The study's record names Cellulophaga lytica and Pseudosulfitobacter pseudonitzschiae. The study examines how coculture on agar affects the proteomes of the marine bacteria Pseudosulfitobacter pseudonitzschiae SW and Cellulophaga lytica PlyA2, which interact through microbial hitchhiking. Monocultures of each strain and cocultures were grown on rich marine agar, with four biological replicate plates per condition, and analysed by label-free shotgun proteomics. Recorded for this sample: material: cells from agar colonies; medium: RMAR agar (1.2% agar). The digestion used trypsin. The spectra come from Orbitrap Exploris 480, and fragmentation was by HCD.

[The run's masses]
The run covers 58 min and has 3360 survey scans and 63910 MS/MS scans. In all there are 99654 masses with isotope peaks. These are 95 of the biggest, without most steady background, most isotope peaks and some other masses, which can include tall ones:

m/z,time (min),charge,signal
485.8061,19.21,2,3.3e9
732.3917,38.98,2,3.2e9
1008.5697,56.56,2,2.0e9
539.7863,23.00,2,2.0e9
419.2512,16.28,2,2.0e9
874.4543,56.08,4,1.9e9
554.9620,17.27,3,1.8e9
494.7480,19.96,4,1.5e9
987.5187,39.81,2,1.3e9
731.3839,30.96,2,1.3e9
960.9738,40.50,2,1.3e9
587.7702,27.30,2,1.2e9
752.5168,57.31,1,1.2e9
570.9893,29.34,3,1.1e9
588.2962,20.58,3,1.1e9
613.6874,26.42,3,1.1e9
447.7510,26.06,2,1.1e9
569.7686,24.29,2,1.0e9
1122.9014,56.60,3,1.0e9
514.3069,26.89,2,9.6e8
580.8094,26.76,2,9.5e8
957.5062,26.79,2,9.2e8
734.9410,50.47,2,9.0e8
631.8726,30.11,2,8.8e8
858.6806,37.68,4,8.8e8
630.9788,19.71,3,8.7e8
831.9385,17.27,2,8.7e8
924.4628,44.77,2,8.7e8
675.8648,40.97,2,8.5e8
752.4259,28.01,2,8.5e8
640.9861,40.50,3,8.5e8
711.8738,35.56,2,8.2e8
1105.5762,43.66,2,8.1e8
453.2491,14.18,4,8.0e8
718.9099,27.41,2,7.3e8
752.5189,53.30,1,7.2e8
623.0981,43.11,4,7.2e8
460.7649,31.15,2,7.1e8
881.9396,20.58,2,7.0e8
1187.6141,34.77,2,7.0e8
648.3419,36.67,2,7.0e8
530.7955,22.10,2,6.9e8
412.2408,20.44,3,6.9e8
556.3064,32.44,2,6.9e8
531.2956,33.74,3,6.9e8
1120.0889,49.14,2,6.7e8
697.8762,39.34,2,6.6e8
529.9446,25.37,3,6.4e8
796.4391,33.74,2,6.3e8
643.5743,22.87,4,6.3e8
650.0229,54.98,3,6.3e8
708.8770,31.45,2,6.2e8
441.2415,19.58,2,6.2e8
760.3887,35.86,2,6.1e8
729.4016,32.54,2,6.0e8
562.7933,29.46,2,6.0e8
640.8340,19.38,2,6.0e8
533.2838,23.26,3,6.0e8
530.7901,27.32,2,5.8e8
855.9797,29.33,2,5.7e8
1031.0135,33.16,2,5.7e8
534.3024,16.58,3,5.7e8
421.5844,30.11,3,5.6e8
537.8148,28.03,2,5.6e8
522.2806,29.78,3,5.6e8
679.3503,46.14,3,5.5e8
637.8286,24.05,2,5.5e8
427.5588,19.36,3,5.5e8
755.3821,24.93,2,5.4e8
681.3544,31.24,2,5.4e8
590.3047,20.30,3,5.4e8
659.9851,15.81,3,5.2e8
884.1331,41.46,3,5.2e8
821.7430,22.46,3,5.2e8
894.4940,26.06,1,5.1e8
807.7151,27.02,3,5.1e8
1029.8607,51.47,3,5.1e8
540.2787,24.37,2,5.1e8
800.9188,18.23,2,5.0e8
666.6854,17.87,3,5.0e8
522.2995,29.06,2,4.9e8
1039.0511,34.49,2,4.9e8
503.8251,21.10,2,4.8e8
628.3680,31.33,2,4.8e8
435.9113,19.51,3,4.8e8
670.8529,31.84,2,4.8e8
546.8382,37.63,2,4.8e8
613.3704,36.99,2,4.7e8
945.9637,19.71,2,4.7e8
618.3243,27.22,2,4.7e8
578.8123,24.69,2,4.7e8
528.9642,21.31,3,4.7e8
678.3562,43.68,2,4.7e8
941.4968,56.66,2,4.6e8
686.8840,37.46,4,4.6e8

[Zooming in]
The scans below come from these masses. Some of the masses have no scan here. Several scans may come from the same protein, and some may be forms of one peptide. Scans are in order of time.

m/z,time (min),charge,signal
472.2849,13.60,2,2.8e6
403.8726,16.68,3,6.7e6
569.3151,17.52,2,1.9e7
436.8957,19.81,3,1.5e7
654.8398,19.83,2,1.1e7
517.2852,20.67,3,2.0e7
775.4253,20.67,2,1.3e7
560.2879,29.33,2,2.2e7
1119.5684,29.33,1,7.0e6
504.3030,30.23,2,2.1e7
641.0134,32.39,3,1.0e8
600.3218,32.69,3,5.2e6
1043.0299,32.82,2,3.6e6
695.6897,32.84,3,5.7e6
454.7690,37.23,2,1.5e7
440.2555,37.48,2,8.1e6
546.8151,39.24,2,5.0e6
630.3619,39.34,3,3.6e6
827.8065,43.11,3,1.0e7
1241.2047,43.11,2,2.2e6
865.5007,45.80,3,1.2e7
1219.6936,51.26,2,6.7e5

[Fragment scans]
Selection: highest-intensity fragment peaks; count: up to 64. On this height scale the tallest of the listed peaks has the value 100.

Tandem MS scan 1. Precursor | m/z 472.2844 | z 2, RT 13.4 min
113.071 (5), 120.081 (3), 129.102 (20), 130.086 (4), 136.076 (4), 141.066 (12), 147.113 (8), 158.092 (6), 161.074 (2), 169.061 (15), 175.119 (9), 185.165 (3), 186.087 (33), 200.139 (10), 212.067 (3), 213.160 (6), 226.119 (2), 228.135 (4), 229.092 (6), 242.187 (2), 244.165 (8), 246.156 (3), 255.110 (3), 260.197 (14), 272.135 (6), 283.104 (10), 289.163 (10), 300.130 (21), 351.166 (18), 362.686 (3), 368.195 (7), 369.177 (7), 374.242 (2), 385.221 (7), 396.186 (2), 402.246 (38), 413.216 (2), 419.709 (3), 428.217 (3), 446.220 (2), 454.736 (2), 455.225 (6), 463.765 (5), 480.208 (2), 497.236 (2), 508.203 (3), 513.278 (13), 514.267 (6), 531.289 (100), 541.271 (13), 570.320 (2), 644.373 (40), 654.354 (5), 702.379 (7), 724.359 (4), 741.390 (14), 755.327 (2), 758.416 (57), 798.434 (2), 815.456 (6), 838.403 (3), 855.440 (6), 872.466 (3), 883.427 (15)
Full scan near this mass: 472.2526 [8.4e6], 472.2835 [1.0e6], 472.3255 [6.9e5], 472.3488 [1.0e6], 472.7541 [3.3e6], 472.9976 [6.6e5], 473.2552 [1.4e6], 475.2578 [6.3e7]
Peptide candidates:
* KINVDLNK (medium)
* KGAVVDNIK (very low)
Different peptides fit this precursor.
Ion assignments (top candidate):
mz,ion
129.102,y1-H2O
130.086,y1-NH3
147.113,y1
242.187,b2
374.242,y3
463.765,p-NH3(2+)
570.320,b5
702.379,y6
798.434,y7-NH3
815.456,y7
Likely interfering peptide: ANNIELNR (2+, m/z 472.25): y1 175.119, b2 186.087, y2 289.163, b3 300.130, y3 402.246, b4 413.216, y4 531.289, y5 644.373, y6 758.416

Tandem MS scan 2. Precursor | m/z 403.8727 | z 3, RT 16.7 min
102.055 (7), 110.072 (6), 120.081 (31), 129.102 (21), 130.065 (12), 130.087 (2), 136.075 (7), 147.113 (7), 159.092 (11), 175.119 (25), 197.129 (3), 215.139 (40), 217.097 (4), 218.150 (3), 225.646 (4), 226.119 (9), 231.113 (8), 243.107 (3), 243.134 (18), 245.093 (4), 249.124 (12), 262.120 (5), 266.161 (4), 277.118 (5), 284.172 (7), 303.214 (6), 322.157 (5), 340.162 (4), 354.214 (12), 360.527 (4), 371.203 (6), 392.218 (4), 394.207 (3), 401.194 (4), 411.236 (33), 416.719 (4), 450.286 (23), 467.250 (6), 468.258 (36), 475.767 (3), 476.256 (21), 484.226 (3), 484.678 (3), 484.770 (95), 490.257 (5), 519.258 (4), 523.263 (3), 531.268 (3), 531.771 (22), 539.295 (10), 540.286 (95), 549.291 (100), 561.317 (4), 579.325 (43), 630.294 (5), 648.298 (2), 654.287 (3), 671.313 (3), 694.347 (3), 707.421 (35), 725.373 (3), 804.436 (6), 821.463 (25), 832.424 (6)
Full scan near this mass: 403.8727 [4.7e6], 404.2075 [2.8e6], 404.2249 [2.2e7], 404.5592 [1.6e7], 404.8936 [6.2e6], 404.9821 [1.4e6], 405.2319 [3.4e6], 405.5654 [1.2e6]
Peptide candidates:
* LEAGNWAPSHK (high)
Ion assignments:
mz,ion
102.055,imm(E)
110.072,imm(H)
129.102,y1-H2O
130.087,y1-NH3
147.113,y1
159.092,imm(W)
215.139,a2
226.119,y4-NH3(2+)
243.134,b2
266.161,y2-H2O
284.172,y2
371.203,y3
468.258,y4
539.295,y5
654.287,b6-NH3
671.313,b6
725.373,y6

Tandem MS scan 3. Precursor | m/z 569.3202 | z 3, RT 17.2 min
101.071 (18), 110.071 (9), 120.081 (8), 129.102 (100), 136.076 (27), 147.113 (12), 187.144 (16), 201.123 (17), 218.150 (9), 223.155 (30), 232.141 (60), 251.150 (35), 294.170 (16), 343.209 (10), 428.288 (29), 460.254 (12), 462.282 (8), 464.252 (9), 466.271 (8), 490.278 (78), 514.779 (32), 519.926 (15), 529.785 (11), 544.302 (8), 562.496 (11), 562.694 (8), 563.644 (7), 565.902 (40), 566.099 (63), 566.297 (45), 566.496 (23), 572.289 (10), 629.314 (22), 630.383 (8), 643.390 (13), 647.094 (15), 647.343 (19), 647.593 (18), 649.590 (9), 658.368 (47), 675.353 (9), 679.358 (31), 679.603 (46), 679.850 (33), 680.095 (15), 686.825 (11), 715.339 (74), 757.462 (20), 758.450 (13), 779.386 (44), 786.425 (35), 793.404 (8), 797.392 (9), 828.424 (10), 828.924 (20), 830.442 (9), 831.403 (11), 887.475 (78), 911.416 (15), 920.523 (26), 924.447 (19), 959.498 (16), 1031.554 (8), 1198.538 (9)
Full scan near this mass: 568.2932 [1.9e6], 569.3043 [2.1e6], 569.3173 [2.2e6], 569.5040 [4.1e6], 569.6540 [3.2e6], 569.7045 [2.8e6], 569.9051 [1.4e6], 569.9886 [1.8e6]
Peptide candidates:
* RSVFPAQYNSKPIAK (high)
Ion assignments:
mz,ion
101.071,imm(Q)
120.081,imm(F)
129.102,y1-H2O
136.076,imm(Y)
147.113,y1
201.123,y2-NH3
218.150,y2
294.170,b5(2+)
343.209,b3
428.288,y4
462.282,a4
490.278,b4
563.644,p-NH3(3+)
658.368,b6
679.358,b12-H2O(2+)
679.850,b12-NH3(2+)
757.462,y7
786.425,b7
920.523,y8
1031.554,y9-NH3

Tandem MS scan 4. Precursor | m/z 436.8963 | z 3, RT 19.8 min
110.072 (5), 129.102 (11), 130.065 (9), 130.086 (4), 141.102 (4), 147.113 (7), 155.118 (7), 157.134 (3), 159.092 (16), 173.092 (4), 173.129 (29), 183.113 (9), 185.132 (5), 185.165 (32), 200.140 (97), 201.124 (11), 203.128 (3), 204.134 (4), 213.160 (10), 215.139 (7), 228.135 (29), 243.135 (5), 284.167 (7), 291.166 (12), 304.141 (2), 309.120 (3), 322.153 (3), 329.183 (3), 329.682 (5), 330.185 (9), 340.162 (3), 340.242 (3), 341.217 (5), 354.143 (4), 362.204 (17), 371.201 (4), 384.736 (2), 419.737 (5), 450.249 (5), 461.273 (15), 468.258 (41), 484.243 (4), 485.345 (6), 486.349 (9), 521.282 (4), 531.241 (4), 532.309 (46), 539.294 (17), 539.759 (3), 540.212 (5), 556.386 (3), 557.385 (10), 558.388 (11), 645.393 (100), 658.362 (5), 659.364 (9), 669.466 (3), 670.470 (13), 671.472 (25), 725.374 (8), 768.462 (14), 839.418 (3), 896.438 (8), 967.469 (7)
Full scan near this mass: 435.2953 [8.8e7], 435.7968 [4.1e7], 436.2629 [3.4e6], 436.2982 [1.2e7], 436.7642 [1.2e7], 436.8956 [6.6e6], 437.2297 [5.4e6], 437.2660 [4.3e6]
Against scan 2, this peptide measures about 99.07 Da heavier. Shared peaks include scan 2's y1, y3, y4, y5 and y6.
Peptide candidates:
* VLEAGNWAPSHK (high)
Ion assignments:
mz,ion
110.072,imm(H)
129.102,y1-H2O
130.086,y1-NH3
147.113,y1
159.092,imm(W)
185.165,a2
213.160,b2
304.141,int. PSH-H2O
322.153,int. PSH
371.201,y3
450.249,y4-H2O
468.258,y4
484.243,y9(2+)
521.282,y5-H2O
539.294,y5
539.759,y10-H2O(2+)
725.374,y6
839.418,y7
896.438,y8
967.469,y9
Likely interfering peptide: NIIAVASGK (2+, m/z 436.76): y2 204.134, b2 228.135, y3 291.166, b3 341.217, y4 362.204, y5 461.273, y6 532.309, y7 645.393

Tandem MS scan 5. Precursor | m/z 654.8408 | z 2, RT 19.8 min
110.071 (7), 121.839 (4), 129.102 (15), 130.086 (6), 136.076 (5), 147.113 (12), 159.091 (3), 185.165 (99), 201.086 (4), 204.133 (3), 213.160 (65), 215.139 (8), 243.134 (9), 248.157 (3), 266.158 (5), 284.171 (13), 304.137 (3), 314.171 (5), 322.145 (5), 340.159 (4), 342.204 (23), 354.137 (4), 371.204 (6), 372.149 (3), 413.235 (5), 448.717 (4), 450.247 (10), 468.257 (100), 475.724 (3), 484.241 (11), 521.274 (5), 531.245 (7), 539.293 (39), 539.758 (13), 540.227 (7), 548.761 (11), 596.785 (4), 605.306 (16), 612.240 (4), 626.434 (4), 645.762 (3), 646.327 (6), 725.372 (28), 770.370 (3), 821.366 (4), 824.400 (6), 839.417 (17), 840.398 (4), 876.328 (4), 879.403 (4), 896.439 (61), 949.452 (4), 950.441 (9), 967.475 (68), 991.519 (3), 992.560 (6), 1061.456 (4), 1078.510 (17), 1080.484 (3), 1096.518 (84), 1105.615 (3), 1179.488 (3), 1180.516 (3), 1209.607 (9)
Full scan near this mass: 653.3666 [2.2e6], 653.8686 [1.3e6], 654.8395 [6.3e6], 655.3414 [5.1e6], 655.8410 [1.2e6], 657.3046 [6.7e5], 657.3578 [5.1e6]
The same neutral mass as scan 4, in a different charge state and at about the same time. The peaks in common include scan 4's y3, y4, y5, y6, y7, y8, y9 and y9(2+).
Peptide candidates:
* VLEAGNWAPSHK (high)
Ion assignments:
mz,ion
110.071,imm(H)
129.102,y1-H2O
130.086,y1-NH3
147.113,y1
159.091,imm(W)
185.165,a2
201.086,int. EA
213.160,b2
215.139,int. LE-CO
243.134,int. LE
284.171,y2
314.171,int. LEA
342.204,b3
371.204,y3
372.149,int. EAGN
413.235,b4
450.247,y4-H2O
468.257,y4
475.724,y9-NH3(2+)
484.241,y9(2+)
539.293,y5
539.758,y10-H2O(2+)
548.761,y10(2+)
596.785,y11-NH3(2+)
605.306,y11(2+)
646.327,p-NH3(2+)
725.372,y6
824.400,b8-NH3
839.417,y7
879.403,y8-NH3
896.439,y8
950.441,y9-NH3
967.475,y9
1078.510,y10-H2O
1096.518,y10
1209.607,y11

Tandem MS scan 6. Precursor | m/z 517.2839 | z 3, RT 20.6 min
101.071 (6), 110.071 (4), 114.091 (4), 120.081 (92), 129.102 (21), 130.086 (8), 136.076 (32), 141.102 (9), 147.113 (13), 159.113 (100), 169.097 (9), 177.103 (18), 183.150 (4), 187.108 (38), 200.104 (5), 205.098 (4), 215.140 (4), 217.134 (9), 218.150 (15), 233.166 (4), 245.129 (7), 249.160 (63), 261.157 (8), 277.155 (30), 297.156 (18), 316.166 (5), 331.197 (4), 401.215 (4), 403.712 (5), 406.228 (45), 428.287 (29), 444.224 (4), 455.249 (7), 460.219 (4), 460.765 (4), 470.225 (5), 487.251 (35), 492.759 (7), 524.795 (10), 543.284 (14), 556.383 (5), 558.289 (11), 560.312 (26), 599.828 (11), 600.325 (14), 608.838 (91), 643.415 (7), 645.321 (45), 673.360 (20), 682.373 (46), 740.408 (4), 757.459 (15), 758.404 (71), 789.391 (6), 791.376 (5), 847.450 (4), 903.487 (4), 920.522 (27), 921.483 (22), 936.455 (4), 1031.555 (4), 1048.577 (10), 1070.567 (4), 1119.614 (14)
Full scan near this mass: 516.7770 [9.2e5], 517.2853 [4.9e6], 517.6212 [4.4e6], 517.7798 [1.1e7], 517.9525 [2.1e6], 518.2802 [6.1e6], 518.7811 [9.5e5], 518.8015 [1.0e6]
Against scan 3, the neutral mass is about 156.11 Da lighter. Recurring here: that scan's y1, y2, y4, y7 and y8.
Peptide candidates:
* SVFPAQYNSKPIAK (high)
Ion assignments:
mz,ion
101.071,imm(Q)
120.081,imm(F)
129.102,y1-H2O
130.086,y1-NH3
136.076,imm(Y)
147.113,y1
159.113,a2
169.097,b2-H2O
187.108,b2
200.104,int. AQ
217.134,int. FP-CO
218.150,y2
245.129,int. FP
297.156,int. PAQ
316.166,b3-H2O
406.228,y11(3+)
428.287,y4
444.224,int. FPAQ
455.249,y12(3+)
460.219,int. PAQY
460.765,y8(2+)
524.795,y9(2+)
556.383,y5
560.312,y10(2+)
599.828,y11-H2O(2+)
600.325,y11-NH3(2+)
608.838,y11(2+)
643.415,y6
682.373,y12(2+)
757.459,y7
903.487,y8-NH3
920.522,y8
1031.555,y9-NH3
1048.577,y9
1119.614,y10
Likely interfering peptide: LYLSAPENK (2+, m/z 517.78): y2 261.157, b2 277.155, y4 487.251, y5 558.289, y6 645.321, y7 758.404

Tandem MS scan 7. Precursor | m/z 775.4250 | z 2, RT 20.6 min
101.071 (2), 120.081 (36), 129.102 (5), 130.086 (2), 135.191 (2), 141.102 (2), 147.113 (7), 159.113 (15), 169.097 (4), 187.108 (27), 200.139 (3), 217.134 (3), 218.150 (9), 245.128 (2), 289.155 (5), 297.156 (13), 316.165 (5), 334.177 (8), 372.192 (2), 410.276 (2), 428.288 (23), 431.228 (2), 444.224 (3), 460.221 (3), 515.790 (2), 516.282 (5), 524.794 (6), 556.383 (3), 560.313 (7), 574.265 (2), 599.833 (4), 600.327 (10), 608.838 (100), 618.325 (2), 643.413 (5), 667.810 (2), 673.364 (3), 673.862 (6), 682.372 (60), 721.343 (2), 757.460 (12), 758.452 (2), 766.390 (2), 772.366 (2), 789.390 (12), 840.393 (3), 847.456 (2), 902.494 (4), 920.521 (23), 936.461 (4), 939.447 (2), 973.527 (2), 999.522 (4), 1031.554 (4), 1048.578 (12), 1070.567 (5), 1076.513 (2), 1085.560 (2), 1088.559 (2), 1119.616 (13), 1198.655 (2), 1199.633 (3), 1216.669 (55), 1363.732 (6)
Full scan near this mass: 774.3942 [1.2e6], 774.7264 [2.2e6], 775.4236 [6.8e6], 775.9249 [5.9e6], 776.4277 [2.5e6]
The same neutral mass as scan 6, in a different charge state and at about the same time. Recurring here: that scan's y7, y8, y9, y9(2+), y10, y10(2+), y11(2+) and y12(2+).
Peptide candidates:
* SVFPAQYNSKPIAK (high)
Ion assignments:
mz,ion
101.071,imm(Q)
120.081,imm(F)
129.102,y1-H2O
130.086,y1-NH3
147.113,y1
159.113,a2
169.097,b2-H2O
187.108,b2
200.139,y2-H2O
217.134,int. FP-CO
218.150,y2
245.128,int. FP
297.156,int. PAQ
316.165,b3-H2O
334.177,b3
410.276,y4-H2O
428.288,y4
431.228,b4
444.224,int. FPAQ
460.221,int. PAQY
515.790,y9-H2O(2+)
516.282,y9-NH3(2+)
524.794,y9(2+)
556.383,y5
560.313,y10(2+)
574.265,int. PAQYN
599.833,y11-H2O(2+)
600.327,y11-NH3(2+)
608.838,y11(2+)
643.413,y6
673.364,y12-H2O(2+)
673.862,y12-NH3(2+)
682.372,y12(2+)
757.460,y7
920.521,y8
1031.554,y9-NH3
1048.578,y9
1119.616,y10
1198.655,y11-H2O
1199.633,y11-NH3
1216.669,y11
1363.732,y12

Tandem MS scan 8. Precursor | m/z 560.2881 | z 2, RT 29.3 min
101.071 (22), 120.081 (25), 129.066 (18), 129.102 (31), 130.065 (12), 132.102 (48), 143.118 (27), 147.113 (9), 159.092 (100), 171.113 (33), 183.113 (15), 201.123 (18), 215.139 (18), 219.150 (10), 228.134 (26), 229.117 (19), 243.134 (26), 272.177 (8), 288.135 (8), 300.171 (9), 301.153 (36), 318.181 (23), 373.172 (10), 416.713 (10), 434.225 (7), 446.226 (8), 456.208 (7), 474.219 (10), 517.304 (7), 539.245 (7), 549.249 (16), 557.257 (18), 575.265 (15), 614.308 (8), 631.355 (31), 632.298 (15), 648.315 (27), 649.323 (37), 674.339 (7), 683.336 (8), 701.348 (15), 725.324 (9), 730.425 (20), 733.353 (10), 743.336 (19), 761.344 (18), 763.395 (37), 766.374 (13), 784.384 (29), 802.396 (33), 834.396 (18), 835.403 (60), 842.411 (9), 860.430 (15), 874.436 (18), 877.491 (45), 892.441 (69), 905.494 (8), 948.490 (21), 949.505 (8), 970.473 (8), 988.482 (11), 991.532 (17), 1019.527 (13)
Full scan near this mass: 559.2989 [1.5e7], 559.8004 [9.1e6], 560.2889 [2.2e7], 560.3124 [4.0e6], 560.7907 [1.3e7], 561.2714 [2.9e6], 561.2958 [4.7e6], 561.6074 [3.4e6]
Peptide candidates:
* GAVEDKTTWL (high)
Ion assignments:
mz,ion
101.071,a2
129.066,b2
132.102,y1
159.092,imm(W)
228.134,b3
300.171,y2-H2O
318.181,y2
373.172,int. EDK
446.226,int. DKTT
474.219,int. EDKT
683.336,b7-H2O
701.348,b7
763.395,y6
784.384,b8-H2O
802.396,b8
874.436,y7-H2O
892.441,y7
988.482,b9

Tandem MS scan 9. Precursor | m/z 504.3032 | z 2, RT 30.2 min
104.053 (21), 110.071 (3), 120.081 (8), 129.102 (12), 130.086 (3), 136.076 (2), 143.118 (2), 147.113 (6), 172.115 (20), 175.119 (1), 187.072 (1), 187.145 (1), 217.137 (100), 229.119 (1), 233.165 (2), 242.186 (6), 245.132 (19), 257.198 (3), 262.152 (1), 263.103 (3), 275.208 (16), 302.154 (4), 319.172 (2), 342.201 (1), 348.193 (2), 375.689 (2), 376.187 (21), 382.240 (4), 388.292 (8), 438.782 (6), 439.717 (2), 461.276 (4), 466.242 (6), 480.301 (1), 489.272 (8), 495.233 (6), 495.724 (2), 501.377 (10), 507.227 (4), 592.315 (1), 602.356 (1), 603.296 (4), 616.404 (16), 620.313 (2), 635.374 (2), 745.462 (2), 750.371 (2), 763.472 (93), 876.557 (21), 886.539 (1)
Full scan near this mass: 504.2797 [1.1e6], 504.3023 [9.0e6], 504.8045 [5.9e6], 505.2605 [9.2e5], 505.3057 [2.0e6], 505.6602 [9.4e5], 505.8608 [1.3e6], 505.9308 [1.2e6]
Peptide candidates:
* MIFDIIKK (high)
Ion assignments:
mz,ion
104.053,imm(M)
120.081,imm(F)
129.102,y1-H2O
130.086,y1-NH3
147.113,y1
217.137,a2
229.119,int. DI
242.186,int. IK
245.132,b2
257.198,y2-H2O
263.103,int. FD
275.208,y2
342.201,int. DII
376.187,int. IFD
382.240,y6(2+)
388.292,y3
438.782,y7(2+)
489.272,int. IFDI
501.377,y4
507.227,b4
592.315,a5
616.404,y5
620.313,b5
745.462,y6-H2O
763.472,y6
876.557,y7

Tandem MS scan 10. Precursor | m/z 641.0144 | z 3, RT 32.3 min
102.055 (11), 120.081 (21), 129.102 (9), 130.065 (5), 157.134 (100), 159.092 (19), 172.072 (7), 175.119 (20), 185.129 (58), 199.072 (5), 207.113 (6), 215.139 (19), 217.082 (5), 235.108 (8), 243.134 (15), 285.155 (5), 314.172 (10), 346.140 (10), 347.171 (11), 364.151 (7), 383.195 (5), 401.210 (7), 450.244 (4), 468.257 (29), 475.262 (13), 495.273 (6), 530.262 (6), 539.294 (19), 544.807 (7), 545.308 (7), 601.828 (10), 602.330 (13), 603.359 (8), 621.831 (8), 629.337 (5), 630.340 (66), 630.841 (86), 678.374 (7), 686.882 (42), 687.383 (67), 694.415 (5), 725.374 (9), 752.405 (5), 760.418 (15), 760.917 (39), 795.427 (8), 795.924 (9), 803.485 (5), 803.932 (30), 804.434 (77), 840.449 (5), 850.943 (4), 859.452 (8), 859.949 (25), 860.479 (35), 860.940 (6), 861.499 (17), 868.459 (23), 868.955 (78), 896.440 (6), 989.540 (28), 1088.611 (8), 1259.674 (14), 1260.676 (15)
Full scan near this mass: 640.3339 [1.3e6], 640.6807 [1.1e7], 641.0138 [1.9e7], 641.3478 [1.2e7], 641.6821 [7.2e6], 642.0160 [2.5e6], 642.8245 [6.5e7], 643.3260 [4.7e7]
Peptide candidates:
* ALESFLGNVEGSLKKGDR picked at isotope +1 (fairly high)
Ion assignments:
mz,ion
102.055,imm(E)
120.081,imm(F)
157.134,a2
172.072,int. GN
175.119,y1
185.129,b2
199.072,int. ES-H2O
207.113,int. SF-CO
215.139,int. LE-CO
217.082,int. ES
235.108,int. SF
243.134,int. LE
285.155,int. LGN
314.172,b3
346.140,int. ESF-H2O
347.171,y3
364.151,int. ESF
383.195,b4-H2O
475.262,y4
495.273,y9(2+)
530.262,b5-H2O
544.807,y10(2+)
545.308,y10(2+) 13C
601.828,y11(2+)
602.330,y11(2+) 13C
603.359,y5
621.831,y12-NH3(2+)
630.340,y12(2+)
630.841,y12(2+) 13C
678.374,y13-NH3(2+)
686.882,y13(2+)
687.383,y13(2+) 13C
760.418,y14(2+)
760.917,y14(2+) 13C
795.427,y15-NH3(2+)
795.924,y15-NH3(2+) 13C
803.932,y15(2+)
804.434,y15(2+) 13C
859.452,y16-H2O(2+)
859.949,y16-H2O(2+) 13C
868.459,y16(2+)
868.955,y16(2+) 13C
989.540,y9
1088.611,y10
1259.674,y12
1260.676,y12 13C

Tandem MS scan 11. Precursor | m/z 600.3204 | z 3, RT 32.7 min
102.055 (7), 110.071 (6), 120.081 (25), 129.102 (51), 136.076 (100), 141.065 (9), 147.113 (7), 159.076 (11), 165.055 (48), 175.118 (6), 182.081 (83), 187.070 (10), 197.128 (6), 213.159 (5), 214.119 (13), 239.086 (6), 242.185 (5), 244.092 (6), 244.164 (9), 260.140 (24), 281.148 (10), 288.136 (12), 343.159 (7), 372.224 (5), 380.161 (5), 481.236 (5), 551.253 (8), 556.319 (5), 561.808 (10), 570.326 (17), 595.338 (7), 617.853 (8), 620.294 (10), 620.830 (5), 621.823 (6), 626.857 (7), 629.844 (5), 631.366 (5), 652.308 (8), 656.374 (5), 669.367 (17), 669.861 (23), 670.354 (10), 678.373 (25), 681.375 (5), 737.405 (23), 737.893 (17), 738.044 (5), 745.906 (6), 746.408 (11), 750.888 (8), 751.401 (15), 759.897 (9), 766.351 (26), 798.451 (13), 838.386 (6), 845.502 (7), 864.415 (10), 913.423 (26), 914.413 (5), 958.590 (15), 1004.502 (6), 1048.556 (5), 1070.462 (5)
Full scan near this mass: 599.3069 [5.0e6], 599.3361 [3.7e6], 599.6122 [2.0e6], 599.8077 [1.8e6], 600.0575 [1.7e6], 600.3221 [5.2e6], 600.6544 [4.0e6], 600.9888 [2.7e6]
Peptide candidates: no reliable match

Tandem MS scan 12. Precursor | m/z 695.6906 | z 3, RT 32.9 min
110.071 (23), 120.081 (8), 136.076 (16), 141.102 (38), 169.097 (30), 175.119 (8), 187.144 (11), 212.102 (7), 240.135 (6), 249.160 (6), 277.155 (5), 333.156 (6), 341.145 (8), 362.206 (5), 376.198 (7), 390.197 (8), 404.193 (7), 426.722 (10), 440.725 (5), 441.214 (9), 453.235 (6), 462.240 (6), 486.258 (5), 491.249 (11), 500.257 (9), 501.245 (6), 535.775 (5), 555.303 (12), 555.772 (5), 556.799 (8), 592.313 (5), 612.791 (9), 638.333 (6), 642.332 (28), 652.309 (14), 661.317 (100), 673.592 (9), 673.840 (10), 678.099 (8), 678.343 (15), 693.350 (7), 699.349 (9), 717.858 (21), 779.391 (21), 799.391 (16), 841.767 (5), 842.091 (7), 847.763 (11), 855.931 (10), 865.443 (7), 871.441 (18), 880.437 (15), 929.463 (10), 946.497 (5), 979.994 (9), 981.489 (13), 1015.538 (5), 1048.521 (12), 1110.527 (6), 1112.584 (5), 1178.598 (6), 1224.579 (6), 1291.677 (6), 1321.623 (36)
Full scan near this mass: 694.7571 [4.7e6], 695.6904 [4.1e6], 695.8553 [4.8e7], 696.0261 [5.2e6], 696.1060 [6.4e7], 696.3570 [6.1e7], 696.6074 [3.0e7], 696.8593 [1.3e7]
Peptide candidates:
* TIEQIDYYIVENEKTAR (fairly high)
Ion assignments:
mz,ion
136.076,imm(Y)
175.119,y1
187.144,a2
693.350,y11(2+)
871.441,y14(2+)
929.463,y8-NH3
946.497,y8

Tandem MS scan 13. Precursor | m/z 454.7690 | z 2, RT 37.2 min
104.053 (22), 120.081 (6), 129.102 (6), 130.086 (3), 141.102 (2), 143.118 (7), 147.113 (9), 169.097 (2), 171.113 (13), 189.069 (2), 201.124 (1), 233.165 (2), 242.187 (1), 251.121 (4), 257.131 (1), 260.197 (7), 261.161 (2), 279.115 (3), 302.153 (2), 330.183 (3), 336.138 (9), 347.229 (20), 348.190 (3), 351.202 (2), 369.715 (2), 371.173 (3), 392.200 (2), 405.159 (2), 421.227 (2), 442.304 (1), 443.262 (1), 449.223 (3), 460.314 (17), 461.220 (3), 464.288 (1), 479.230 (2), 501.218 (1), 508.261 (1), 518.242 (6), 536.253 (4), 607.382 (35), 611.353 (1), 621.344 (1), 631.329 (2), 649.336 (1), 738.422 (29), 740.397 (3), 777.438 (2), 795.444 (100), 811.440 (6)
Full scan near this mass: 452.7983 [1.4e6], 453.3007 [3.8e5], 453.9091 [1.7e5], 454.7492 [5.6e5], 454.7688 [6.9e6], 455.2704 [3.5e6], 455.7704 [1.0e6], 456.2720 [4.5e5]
Peptide candidates:
* LGMFLSLK (high)
Ion assignments:
mz,ion
104.053,imm(M)
120.081,imm(F)
129.102,y1-H2O
130.086,y1-NH3
143.118,a2
147.113,y1
171.113,b2
189.069,int. GM
201.124,int. LS
233.165,int. FL-CO
242.187,y2-H2O
251.121,int. MF-CO
260.197,y2
261.161,int. FL
279.115,int. MF
302.153,b3
330.183,int. FLS-H2O
336.138,int. GMF
347.229,y3
348.190,int. FLS
369.715,y6(2+)
392.200,int. MFL
421.227,a4
442.304,y4-H2O
449.223,b4
460.314,y4
479.230,int. MFLS
607.382,y5
621.344,a6
631.329,b6-H2O
649.336,b6
738.422,y6
777.438,y7-H2O
795.444,y7

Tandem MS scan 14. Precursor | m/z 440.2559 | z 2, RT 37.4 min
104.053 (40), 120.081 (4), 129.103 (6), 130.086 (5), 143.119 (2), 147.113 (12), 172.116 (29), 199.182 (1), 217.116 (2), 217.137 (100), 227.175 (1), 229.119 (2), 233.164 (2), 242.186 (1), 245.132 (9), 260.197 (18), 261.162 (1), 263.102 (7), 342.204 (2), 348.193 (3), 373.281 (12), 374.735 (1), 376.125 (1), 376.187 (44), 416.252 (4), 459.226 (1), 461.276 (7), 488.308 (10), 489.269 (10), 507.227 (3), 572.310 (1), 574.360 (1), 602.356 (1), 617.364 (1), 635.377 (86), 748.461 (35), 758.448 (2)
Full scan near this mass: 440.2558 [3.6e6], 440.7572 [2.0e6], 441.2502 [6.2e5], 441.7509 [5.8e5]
Against scan 9, the neutral mass is about 128.09 Da lighter. Shared peaks include that scan's b2, b4 and y1. Shifted by that mass: that scan's y3 to 260.197 (y2 here), y4 to 373.281 (y3 here), y5 to 488.308 (y4 here), y6 to 635.377 (y5 here), y7 to 748.461 (y6 here).
Peptide candidates:
* MIFDIIK (high)
Ion assignments:
mz,ion
104.053,imm(M)
120.081,imm(F)
129.103,y1-H2O
130.086,y1-NH3
147.113,y1
199.182,int. II-CO
217.137,a2
227.175,int. II
229.119,int. DI
233.164,int. IF-CO
242.186,y2-H2O
245.132,b2
260.197,y2
261.162,int. IF
263.102,int. FD
342.204,int. DII
373.281,y3
374.735,y6(2+)
376.187,int. IFD
488.308,y4
489.269,int. IFDI
507.227,b4
617.364,y5-H2O
635.377,y5
748.461,y6

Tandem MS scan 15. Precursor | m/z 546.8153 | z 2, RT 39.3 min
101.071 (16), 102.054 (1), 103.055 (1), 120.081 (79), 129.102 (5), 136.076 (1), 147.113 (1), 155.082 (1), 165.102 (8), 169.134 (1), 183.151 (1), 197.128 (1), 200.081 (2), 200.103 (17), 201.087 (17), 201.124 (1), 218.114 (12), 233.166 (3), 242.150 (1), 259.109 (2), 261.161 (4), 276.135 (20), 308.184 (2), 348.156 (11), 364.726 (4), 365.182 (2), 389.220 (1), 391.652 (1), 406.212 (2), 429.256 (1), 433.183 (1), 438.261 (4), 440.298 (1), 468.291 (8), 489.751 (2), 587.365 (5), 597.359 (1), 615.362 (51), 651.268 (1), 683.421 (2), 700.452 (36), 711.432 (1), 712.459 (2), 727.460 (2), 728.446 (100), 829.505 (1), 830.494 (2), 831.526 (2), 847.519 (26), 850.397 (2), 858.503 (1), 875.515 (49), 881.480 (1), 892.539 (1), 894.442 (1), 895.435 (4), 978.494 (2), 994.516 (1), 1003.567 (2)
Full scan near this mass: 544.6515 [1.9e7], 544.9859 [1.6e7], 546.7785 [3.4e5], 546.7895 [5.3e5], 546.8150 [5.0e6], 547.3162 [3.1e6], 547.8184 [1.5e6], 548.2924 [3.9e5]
Peptide candidates:
* RPTIFIFQA (high)
Ion assignments:
mz,ion
101.071,imm(Q)
120.081,imm(F)
200.103,y2-H2O
201.087,y2-NH3
218.114,y2
233.166,int. IF-CO
261.161,int. IF
276.135,int. FQ
308.184,b5(2+)
348.156,y3-NH3
364.726,b6(2+)
365.182,y3
389.220,int. IFQ
429.256,b7-H2O(2+)
438.261,b7(2+)
440.298,a4
468.291,b4
587.365,a5
615.362,b5
700.452,a6
728.446,b6
847.519,a7
875.515,b7
1003.567,b8

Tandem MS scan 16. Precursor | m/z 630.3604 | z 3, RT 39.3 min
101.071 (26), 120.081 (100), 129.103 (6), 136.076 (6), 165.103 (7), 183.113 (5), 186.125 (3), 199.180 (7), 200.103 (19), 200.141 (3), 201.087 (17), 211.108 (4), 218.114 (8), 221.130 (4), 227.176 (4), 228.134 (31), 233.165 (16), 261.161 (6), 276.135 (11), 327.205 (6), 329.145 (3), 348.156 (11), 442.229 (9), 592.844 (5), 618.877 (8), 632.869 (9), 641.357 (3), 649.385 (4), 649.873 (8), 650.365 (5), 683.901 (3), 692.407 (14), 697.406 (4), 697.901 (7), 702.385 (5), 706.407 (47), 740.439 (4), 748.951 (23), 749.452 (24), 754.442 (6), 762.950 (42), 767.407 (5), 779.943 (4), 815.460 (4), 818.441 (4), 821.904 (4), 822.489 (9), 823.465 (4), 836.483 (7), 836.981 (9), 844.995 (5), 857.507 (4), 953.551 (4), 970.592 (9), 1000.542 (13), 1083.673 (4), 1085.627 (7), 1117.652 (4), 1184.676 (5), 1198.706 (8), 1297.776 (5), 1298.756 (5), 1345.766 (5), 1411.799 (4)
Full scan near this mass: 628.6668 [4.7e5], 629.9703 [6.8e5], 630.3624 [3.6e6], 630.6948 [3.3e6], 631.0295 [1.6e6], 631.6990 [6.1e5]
Compared with scan 15, the neutral mass is about 796.44 Da heavier. Shared peaks include scan 15's y2. Shifted by that mass, divided by the ion's charge: scan 15's b5 to 1411.799 (b12 here), b5(2+) to 706.407 (b12(2+) here), b6(2+) to 762.950 (b13(2+) here), b7(2+) to 836.483 (b14(2+) here).
Peptide candidates:
* INVDLNKRPTIFIFQA (high)
Ion assignments:
mz,ion
101.071,imm(Q)
120.081,imm(F)
200.103,y2-H2O
200.141,a2
201.087,y2-NH3
211.108,b2-NH3
218.114,y2
228.134,b2
233.165,int. IF-CO
261.161,int. IF
276.135,int. FQ
327.205,b3
329.145,int. NVD
348.156,y3-NH3
442.229,b4
632.869,b11(2+)
697.406,b12-H2O(2+)
697.901,b12-NH3(2+)
706.407,b12(2+)
754.442,b13-NH3(2+)
762.950,b13(2+)
836.483,b14(2+)
836.981,b14(2+) 13C
953.551,b8
1411.799,b12

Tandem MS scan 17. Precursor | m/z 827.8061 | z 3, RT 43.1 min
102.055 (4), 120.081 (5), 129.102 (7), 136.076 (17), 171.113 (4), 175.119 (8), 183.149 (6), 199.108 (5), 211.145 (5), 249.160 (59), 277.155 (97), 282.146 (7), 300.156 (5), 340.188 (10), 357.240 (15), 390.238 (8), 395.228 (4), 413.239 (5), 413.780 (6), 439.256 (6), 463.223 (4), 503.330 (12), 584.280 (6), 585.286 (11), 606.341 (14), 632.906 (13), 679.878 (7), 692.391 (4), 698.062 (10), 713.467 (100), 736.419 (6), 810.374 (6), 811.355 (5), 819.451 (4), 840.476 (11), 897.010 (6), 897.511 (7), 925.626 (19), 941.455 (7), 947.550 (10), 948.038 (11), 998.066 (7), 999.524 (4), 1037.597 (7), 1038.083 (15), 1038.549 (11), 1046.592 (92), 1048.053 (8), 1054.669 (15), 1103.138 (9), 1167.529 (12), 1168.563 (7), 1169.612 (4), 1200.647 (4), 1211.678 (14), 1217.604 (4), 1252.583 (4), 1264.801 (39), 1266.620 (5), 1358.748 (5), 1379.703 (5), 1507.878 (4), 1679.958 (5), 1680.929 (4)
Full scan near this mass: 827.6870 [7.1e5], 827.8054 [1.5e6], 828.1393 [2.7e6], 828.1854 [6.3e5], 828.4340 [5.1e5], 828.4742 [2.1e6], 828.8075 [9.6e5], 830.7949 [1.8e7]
Peptide candidates:
* YLIPTTLGDNEPLEVLPISIKR (high)
Ion assignments:
mz,ion
102.055,imm(E)
136.076,imm(Y)
171.113,int. LG
175.119,y1
183.149,int. IP-CO
199.108,int. PT
211.145,int. IP
249.160,a2
277.155,b2
282.146,int. PTT-H2O
300.156,int. PTT
340.188,int. EPL
357.240,y6(2+)
390.238,b3
413.239,int. IPTT
413.780,y7(2+)
439.256,int. PLEV
503.330,y4
585.286,int. PTTLGD
632.906,y11(2+)
698.062,y19(3+)
713.467,y6
840.476,y15(2+)
897.010,y16(2+)
897.511,y16(2+) 13C
925.626,y8
947.550,y17(2+)
998.066,y18(2+)
1037.597,y19-H2O(2+)
1038.083,y19-NH3(2+)
1046.592,y19(2+)
1054.669,y9
1103.138,y20(2+)
1217.604,b11
1264.801,y11
1507.878,y13
1679.958,y15

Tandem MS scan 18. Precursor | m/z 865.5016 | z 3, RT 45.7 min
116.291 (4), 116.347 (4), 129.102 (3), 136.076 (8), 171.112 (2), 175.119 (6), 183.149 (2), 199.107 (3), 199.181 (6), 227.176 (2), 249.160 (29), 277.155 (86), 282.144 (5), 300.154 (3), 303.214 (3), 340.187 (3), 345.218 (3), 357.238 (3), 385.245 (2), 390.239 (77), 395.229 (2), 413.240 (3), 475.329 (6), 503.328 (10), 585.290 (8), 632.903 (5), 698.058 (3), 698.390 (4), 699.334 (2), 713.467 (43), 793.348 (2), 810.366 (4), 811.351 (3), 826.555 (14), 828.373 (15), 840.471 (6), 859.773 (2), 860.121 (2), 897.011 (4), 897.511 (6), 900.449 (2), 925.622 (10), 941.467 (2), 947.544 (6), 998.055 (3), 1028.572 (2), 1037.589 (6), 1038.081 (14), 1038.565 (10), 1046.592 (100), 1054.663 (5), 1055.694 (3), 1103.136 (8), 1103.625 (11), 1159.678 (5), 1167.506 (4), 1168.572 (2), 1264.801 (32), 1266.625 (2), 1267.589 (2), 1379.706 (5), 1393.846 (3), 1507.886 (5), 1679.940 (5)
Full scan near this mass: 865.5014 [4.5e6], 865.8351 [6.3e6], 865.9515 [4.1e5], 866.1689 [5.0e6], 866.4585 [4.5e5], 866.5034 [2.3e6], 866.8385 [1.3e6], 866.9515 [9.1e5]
Against scan 17, the neutral mass is about 113.09 Da heavier. The peaks in common include scan 17's y13, y15, y15(2+), y16(2+), y17(2+), y18(2+), y19(2+) and y20(2+). Shifted by that mass: that scan's b2 to 390.239 (b3 here), b3 to 503.328 (b4 here).
Peptide candidates:
* IYLIPTTLGDNEPLEVLPISIKR (high)
Ion assignments:
mz,ion
136.076,imm(Y)
171.112,int. LG
175.119,y1
199.107,int. PT
199.181,int. LI-CO
227.176,int. LI
249.160,a2
277.155,b2
282.144,int. PTT-H2O
300.154,int. PTT
303.214,y2
340.187,int. EPL
357.238,y6(2+)
390.239,b3
413.240,int. IPTT
475.329,a4
503.328,b4
585.290,int. PTTLGD
632.903,y11(2+)
713.467,y6
826.555,y7
840.471,y15(2+)
897.011,y16(2+)
897.511,y16(2+) 13C
925.622,y8
947.544,y17(2+)
998.055,y18(2+)
1037.589,y19-H2O(2+)
1038.081,y19-NH3(2+)
1046.592,y19(2+)
1054.663,y9
1103.136,y20(2+)
1159.678,y21(2+)
1264.801,y11
1393.846,y12
1507.886,y13
1679.940,y15

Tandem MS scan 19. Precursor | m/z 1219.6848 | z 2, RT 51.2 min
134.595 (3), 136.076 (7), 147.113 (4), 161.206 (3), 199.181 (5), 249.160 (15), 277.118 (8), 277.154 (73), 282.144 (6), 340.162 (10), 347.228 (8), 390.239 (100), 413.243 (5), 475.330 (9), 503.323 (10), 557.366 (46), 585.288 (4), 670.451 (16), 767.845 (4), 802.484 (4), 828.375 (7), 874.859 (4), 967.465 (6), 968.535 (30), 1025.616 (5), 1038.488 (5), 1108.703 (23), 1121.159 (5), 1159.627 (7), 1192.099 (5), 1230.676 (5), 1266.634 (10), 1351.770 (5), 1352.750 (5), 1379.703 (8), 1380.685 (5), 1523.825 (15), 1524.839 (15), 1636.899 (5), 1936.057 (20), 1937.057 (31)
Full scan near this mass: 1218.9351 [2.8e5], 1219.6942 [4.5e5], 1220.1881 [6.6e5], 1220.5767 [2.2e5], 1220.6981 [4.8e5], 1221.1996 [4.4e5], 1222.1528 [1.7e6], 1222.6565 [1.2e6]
Against scan 18, this peptide measures about 156.13 Da lighter. Shared peaks include that scan's b2, b3 and b4. Shifted by that mass, divided by the ion's charge: that scan's y13 to 1351.770 (y12 here), y15 to 1523.825 (y14 here), y19(2+) to 968.535 (y18(2+) here).
Peptide candidates:
* IYLIPTTLGDNEPLEVLPISIK (fairly high)
Ion assignments:
mz,ion
136.076,imm(Y)
147.113,y1
249.160,a2
277.154,b2
347.228,y3
390.239,b3
413.243,int. IPTT
475.330,a4
503.323,b4
557.366,y5
585.288,int. PTTLGD
670.451,y6
802.484,b7
968.535,y18(2+)
1108.703,y10
1351.770,y12
1523.825,y14
1524.839,y14 13C
1636.899,y15
1936.057,y18
1937.057,y18 13C

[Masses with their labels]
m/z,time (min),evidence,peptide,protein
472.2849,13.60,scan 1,KINVDLNK (uncertain),"Uroporphyrin-III C/tetrapyrrole (Corrin/Porphyrin) methyltransferase (F0REP6), if the peptide is right"
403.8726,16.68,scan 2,LEAGNWAPSHK,Putative NAD(P)H nitroreductase (F0RCZ5)
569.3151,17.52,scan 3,RSVFPAQYNSKPIAK,Putative NAD(P)H nitroreductase (F0RCZ5)
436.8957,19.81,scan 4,VLEAGNWAPSHK,Putative NAD(P)H nitroreductase (F0RCZ5)
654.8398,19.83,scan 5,VLEAGNWAPSHK,Putative NAD(P)H nitroreductase (F0RCZ5)
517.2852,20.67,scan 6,SVFPAQYNSKPIAK,Putative NAD(P)H nitroreductase (F0RCZ5)
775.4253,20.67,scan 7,SVFPAQYNSKPIAK,Putative NAD(P)H nitroreductase (F0RCZ5)
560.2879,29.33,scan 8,GAVEDKTTWL,Putative NAD(P)H nitroreductase (F0RCZ5)
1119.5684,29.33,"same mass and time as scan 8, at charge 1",GAVEDKTTWL,Putative NAD(P)H nitroreductase (F0RCZ5)
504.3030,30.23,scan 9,MIFDIIKK,Putative NAD(P)H nitroreductase (F0RCZ5)
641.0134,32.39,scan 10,ALESFLGNVEGSLKKGDR picked at isotope +1,Histone family protein DNA-binding protein (F0REI2)
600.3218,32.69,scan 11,unassigned,-
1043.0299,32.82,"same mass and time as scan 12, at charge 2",TIEQIDYYIVENEKTAR,Uroporphyrin-III C/tetrapyrrole (Corrin/Porphyrin) methyltransferase (F0REP6)
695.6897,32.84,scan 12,TIEQIDYYIVENEKTAR,Uroporphyrin-III C/tetrapyrrole (Corrin/Porphyrin) methyltransferase (F0REP6)
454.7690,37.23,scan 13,LGMFLSLK,Putative NAD(P)H nitroreductase (F0RCZ5)
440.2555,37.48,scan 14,MIFDIIK,Putative NAD(P)H nitroreductase (F0RCZ5)
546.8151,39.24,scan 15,RPTIFIFQA,Uroporphyrin-III C/tetrapyrrole (Corrin/Porphyrin) methyltransferase (F0REP6)
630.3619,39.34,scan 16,INVDLNKRPTIFIFQA,Uroporphyrin-III C/tetrapyrrole (Corrin/Porphyrin) methyltransferase (F0REP6)
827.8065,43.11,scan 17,YLIPTTLGDNEPLEVLPISIKR,Uroporphyrin-III C/tetrapyrrole (Corrin/Porphyrin) methyltransferase (F0REP6)
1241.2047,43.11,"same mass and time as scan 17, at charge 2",YLIPTTLGDNEPLEVLPISIKR,Uroporphyrin-III C/tetrapyrrole (Corrin/Porphyrin) methyltransferase (F0REP6)
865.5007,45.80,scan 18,IYLIPTTLGDNEPLEVLPISIKR,Uroporphyrin-III C/tetrapyrrole (Corrin/Porphyrin) methyltransferase (F0REP6)
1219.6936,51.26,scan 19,IYLIPTTLGDNEPLEVLPISIK,Uroporphyrin-III C/tetrapyrrole (Corrin/Porphyrin) methyltransferase (F0REP6)

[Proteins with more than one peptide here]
- Scans 2, 3, 4, 5, 6, 7, 8, 9, 13 and 14: 8 peptides of Putative NAD(P)H nitroreductase (Celly_0850, F0RCZ5). These scans cover residues 1-8, 10-24, 30-41, 59-66 and 174-183 of its 183 residues.
- Scans 12, 15, 16, 17, 18 and 19: 6 peptides of Uroporphyrin-III C/tetrapyrrole (Corrin/Porphyrin) methyltransferase (Celly_0003, F0REP6). These scans cover residues 10-49 and 224-239 of its 239 residues. Scan 1 may belong here too.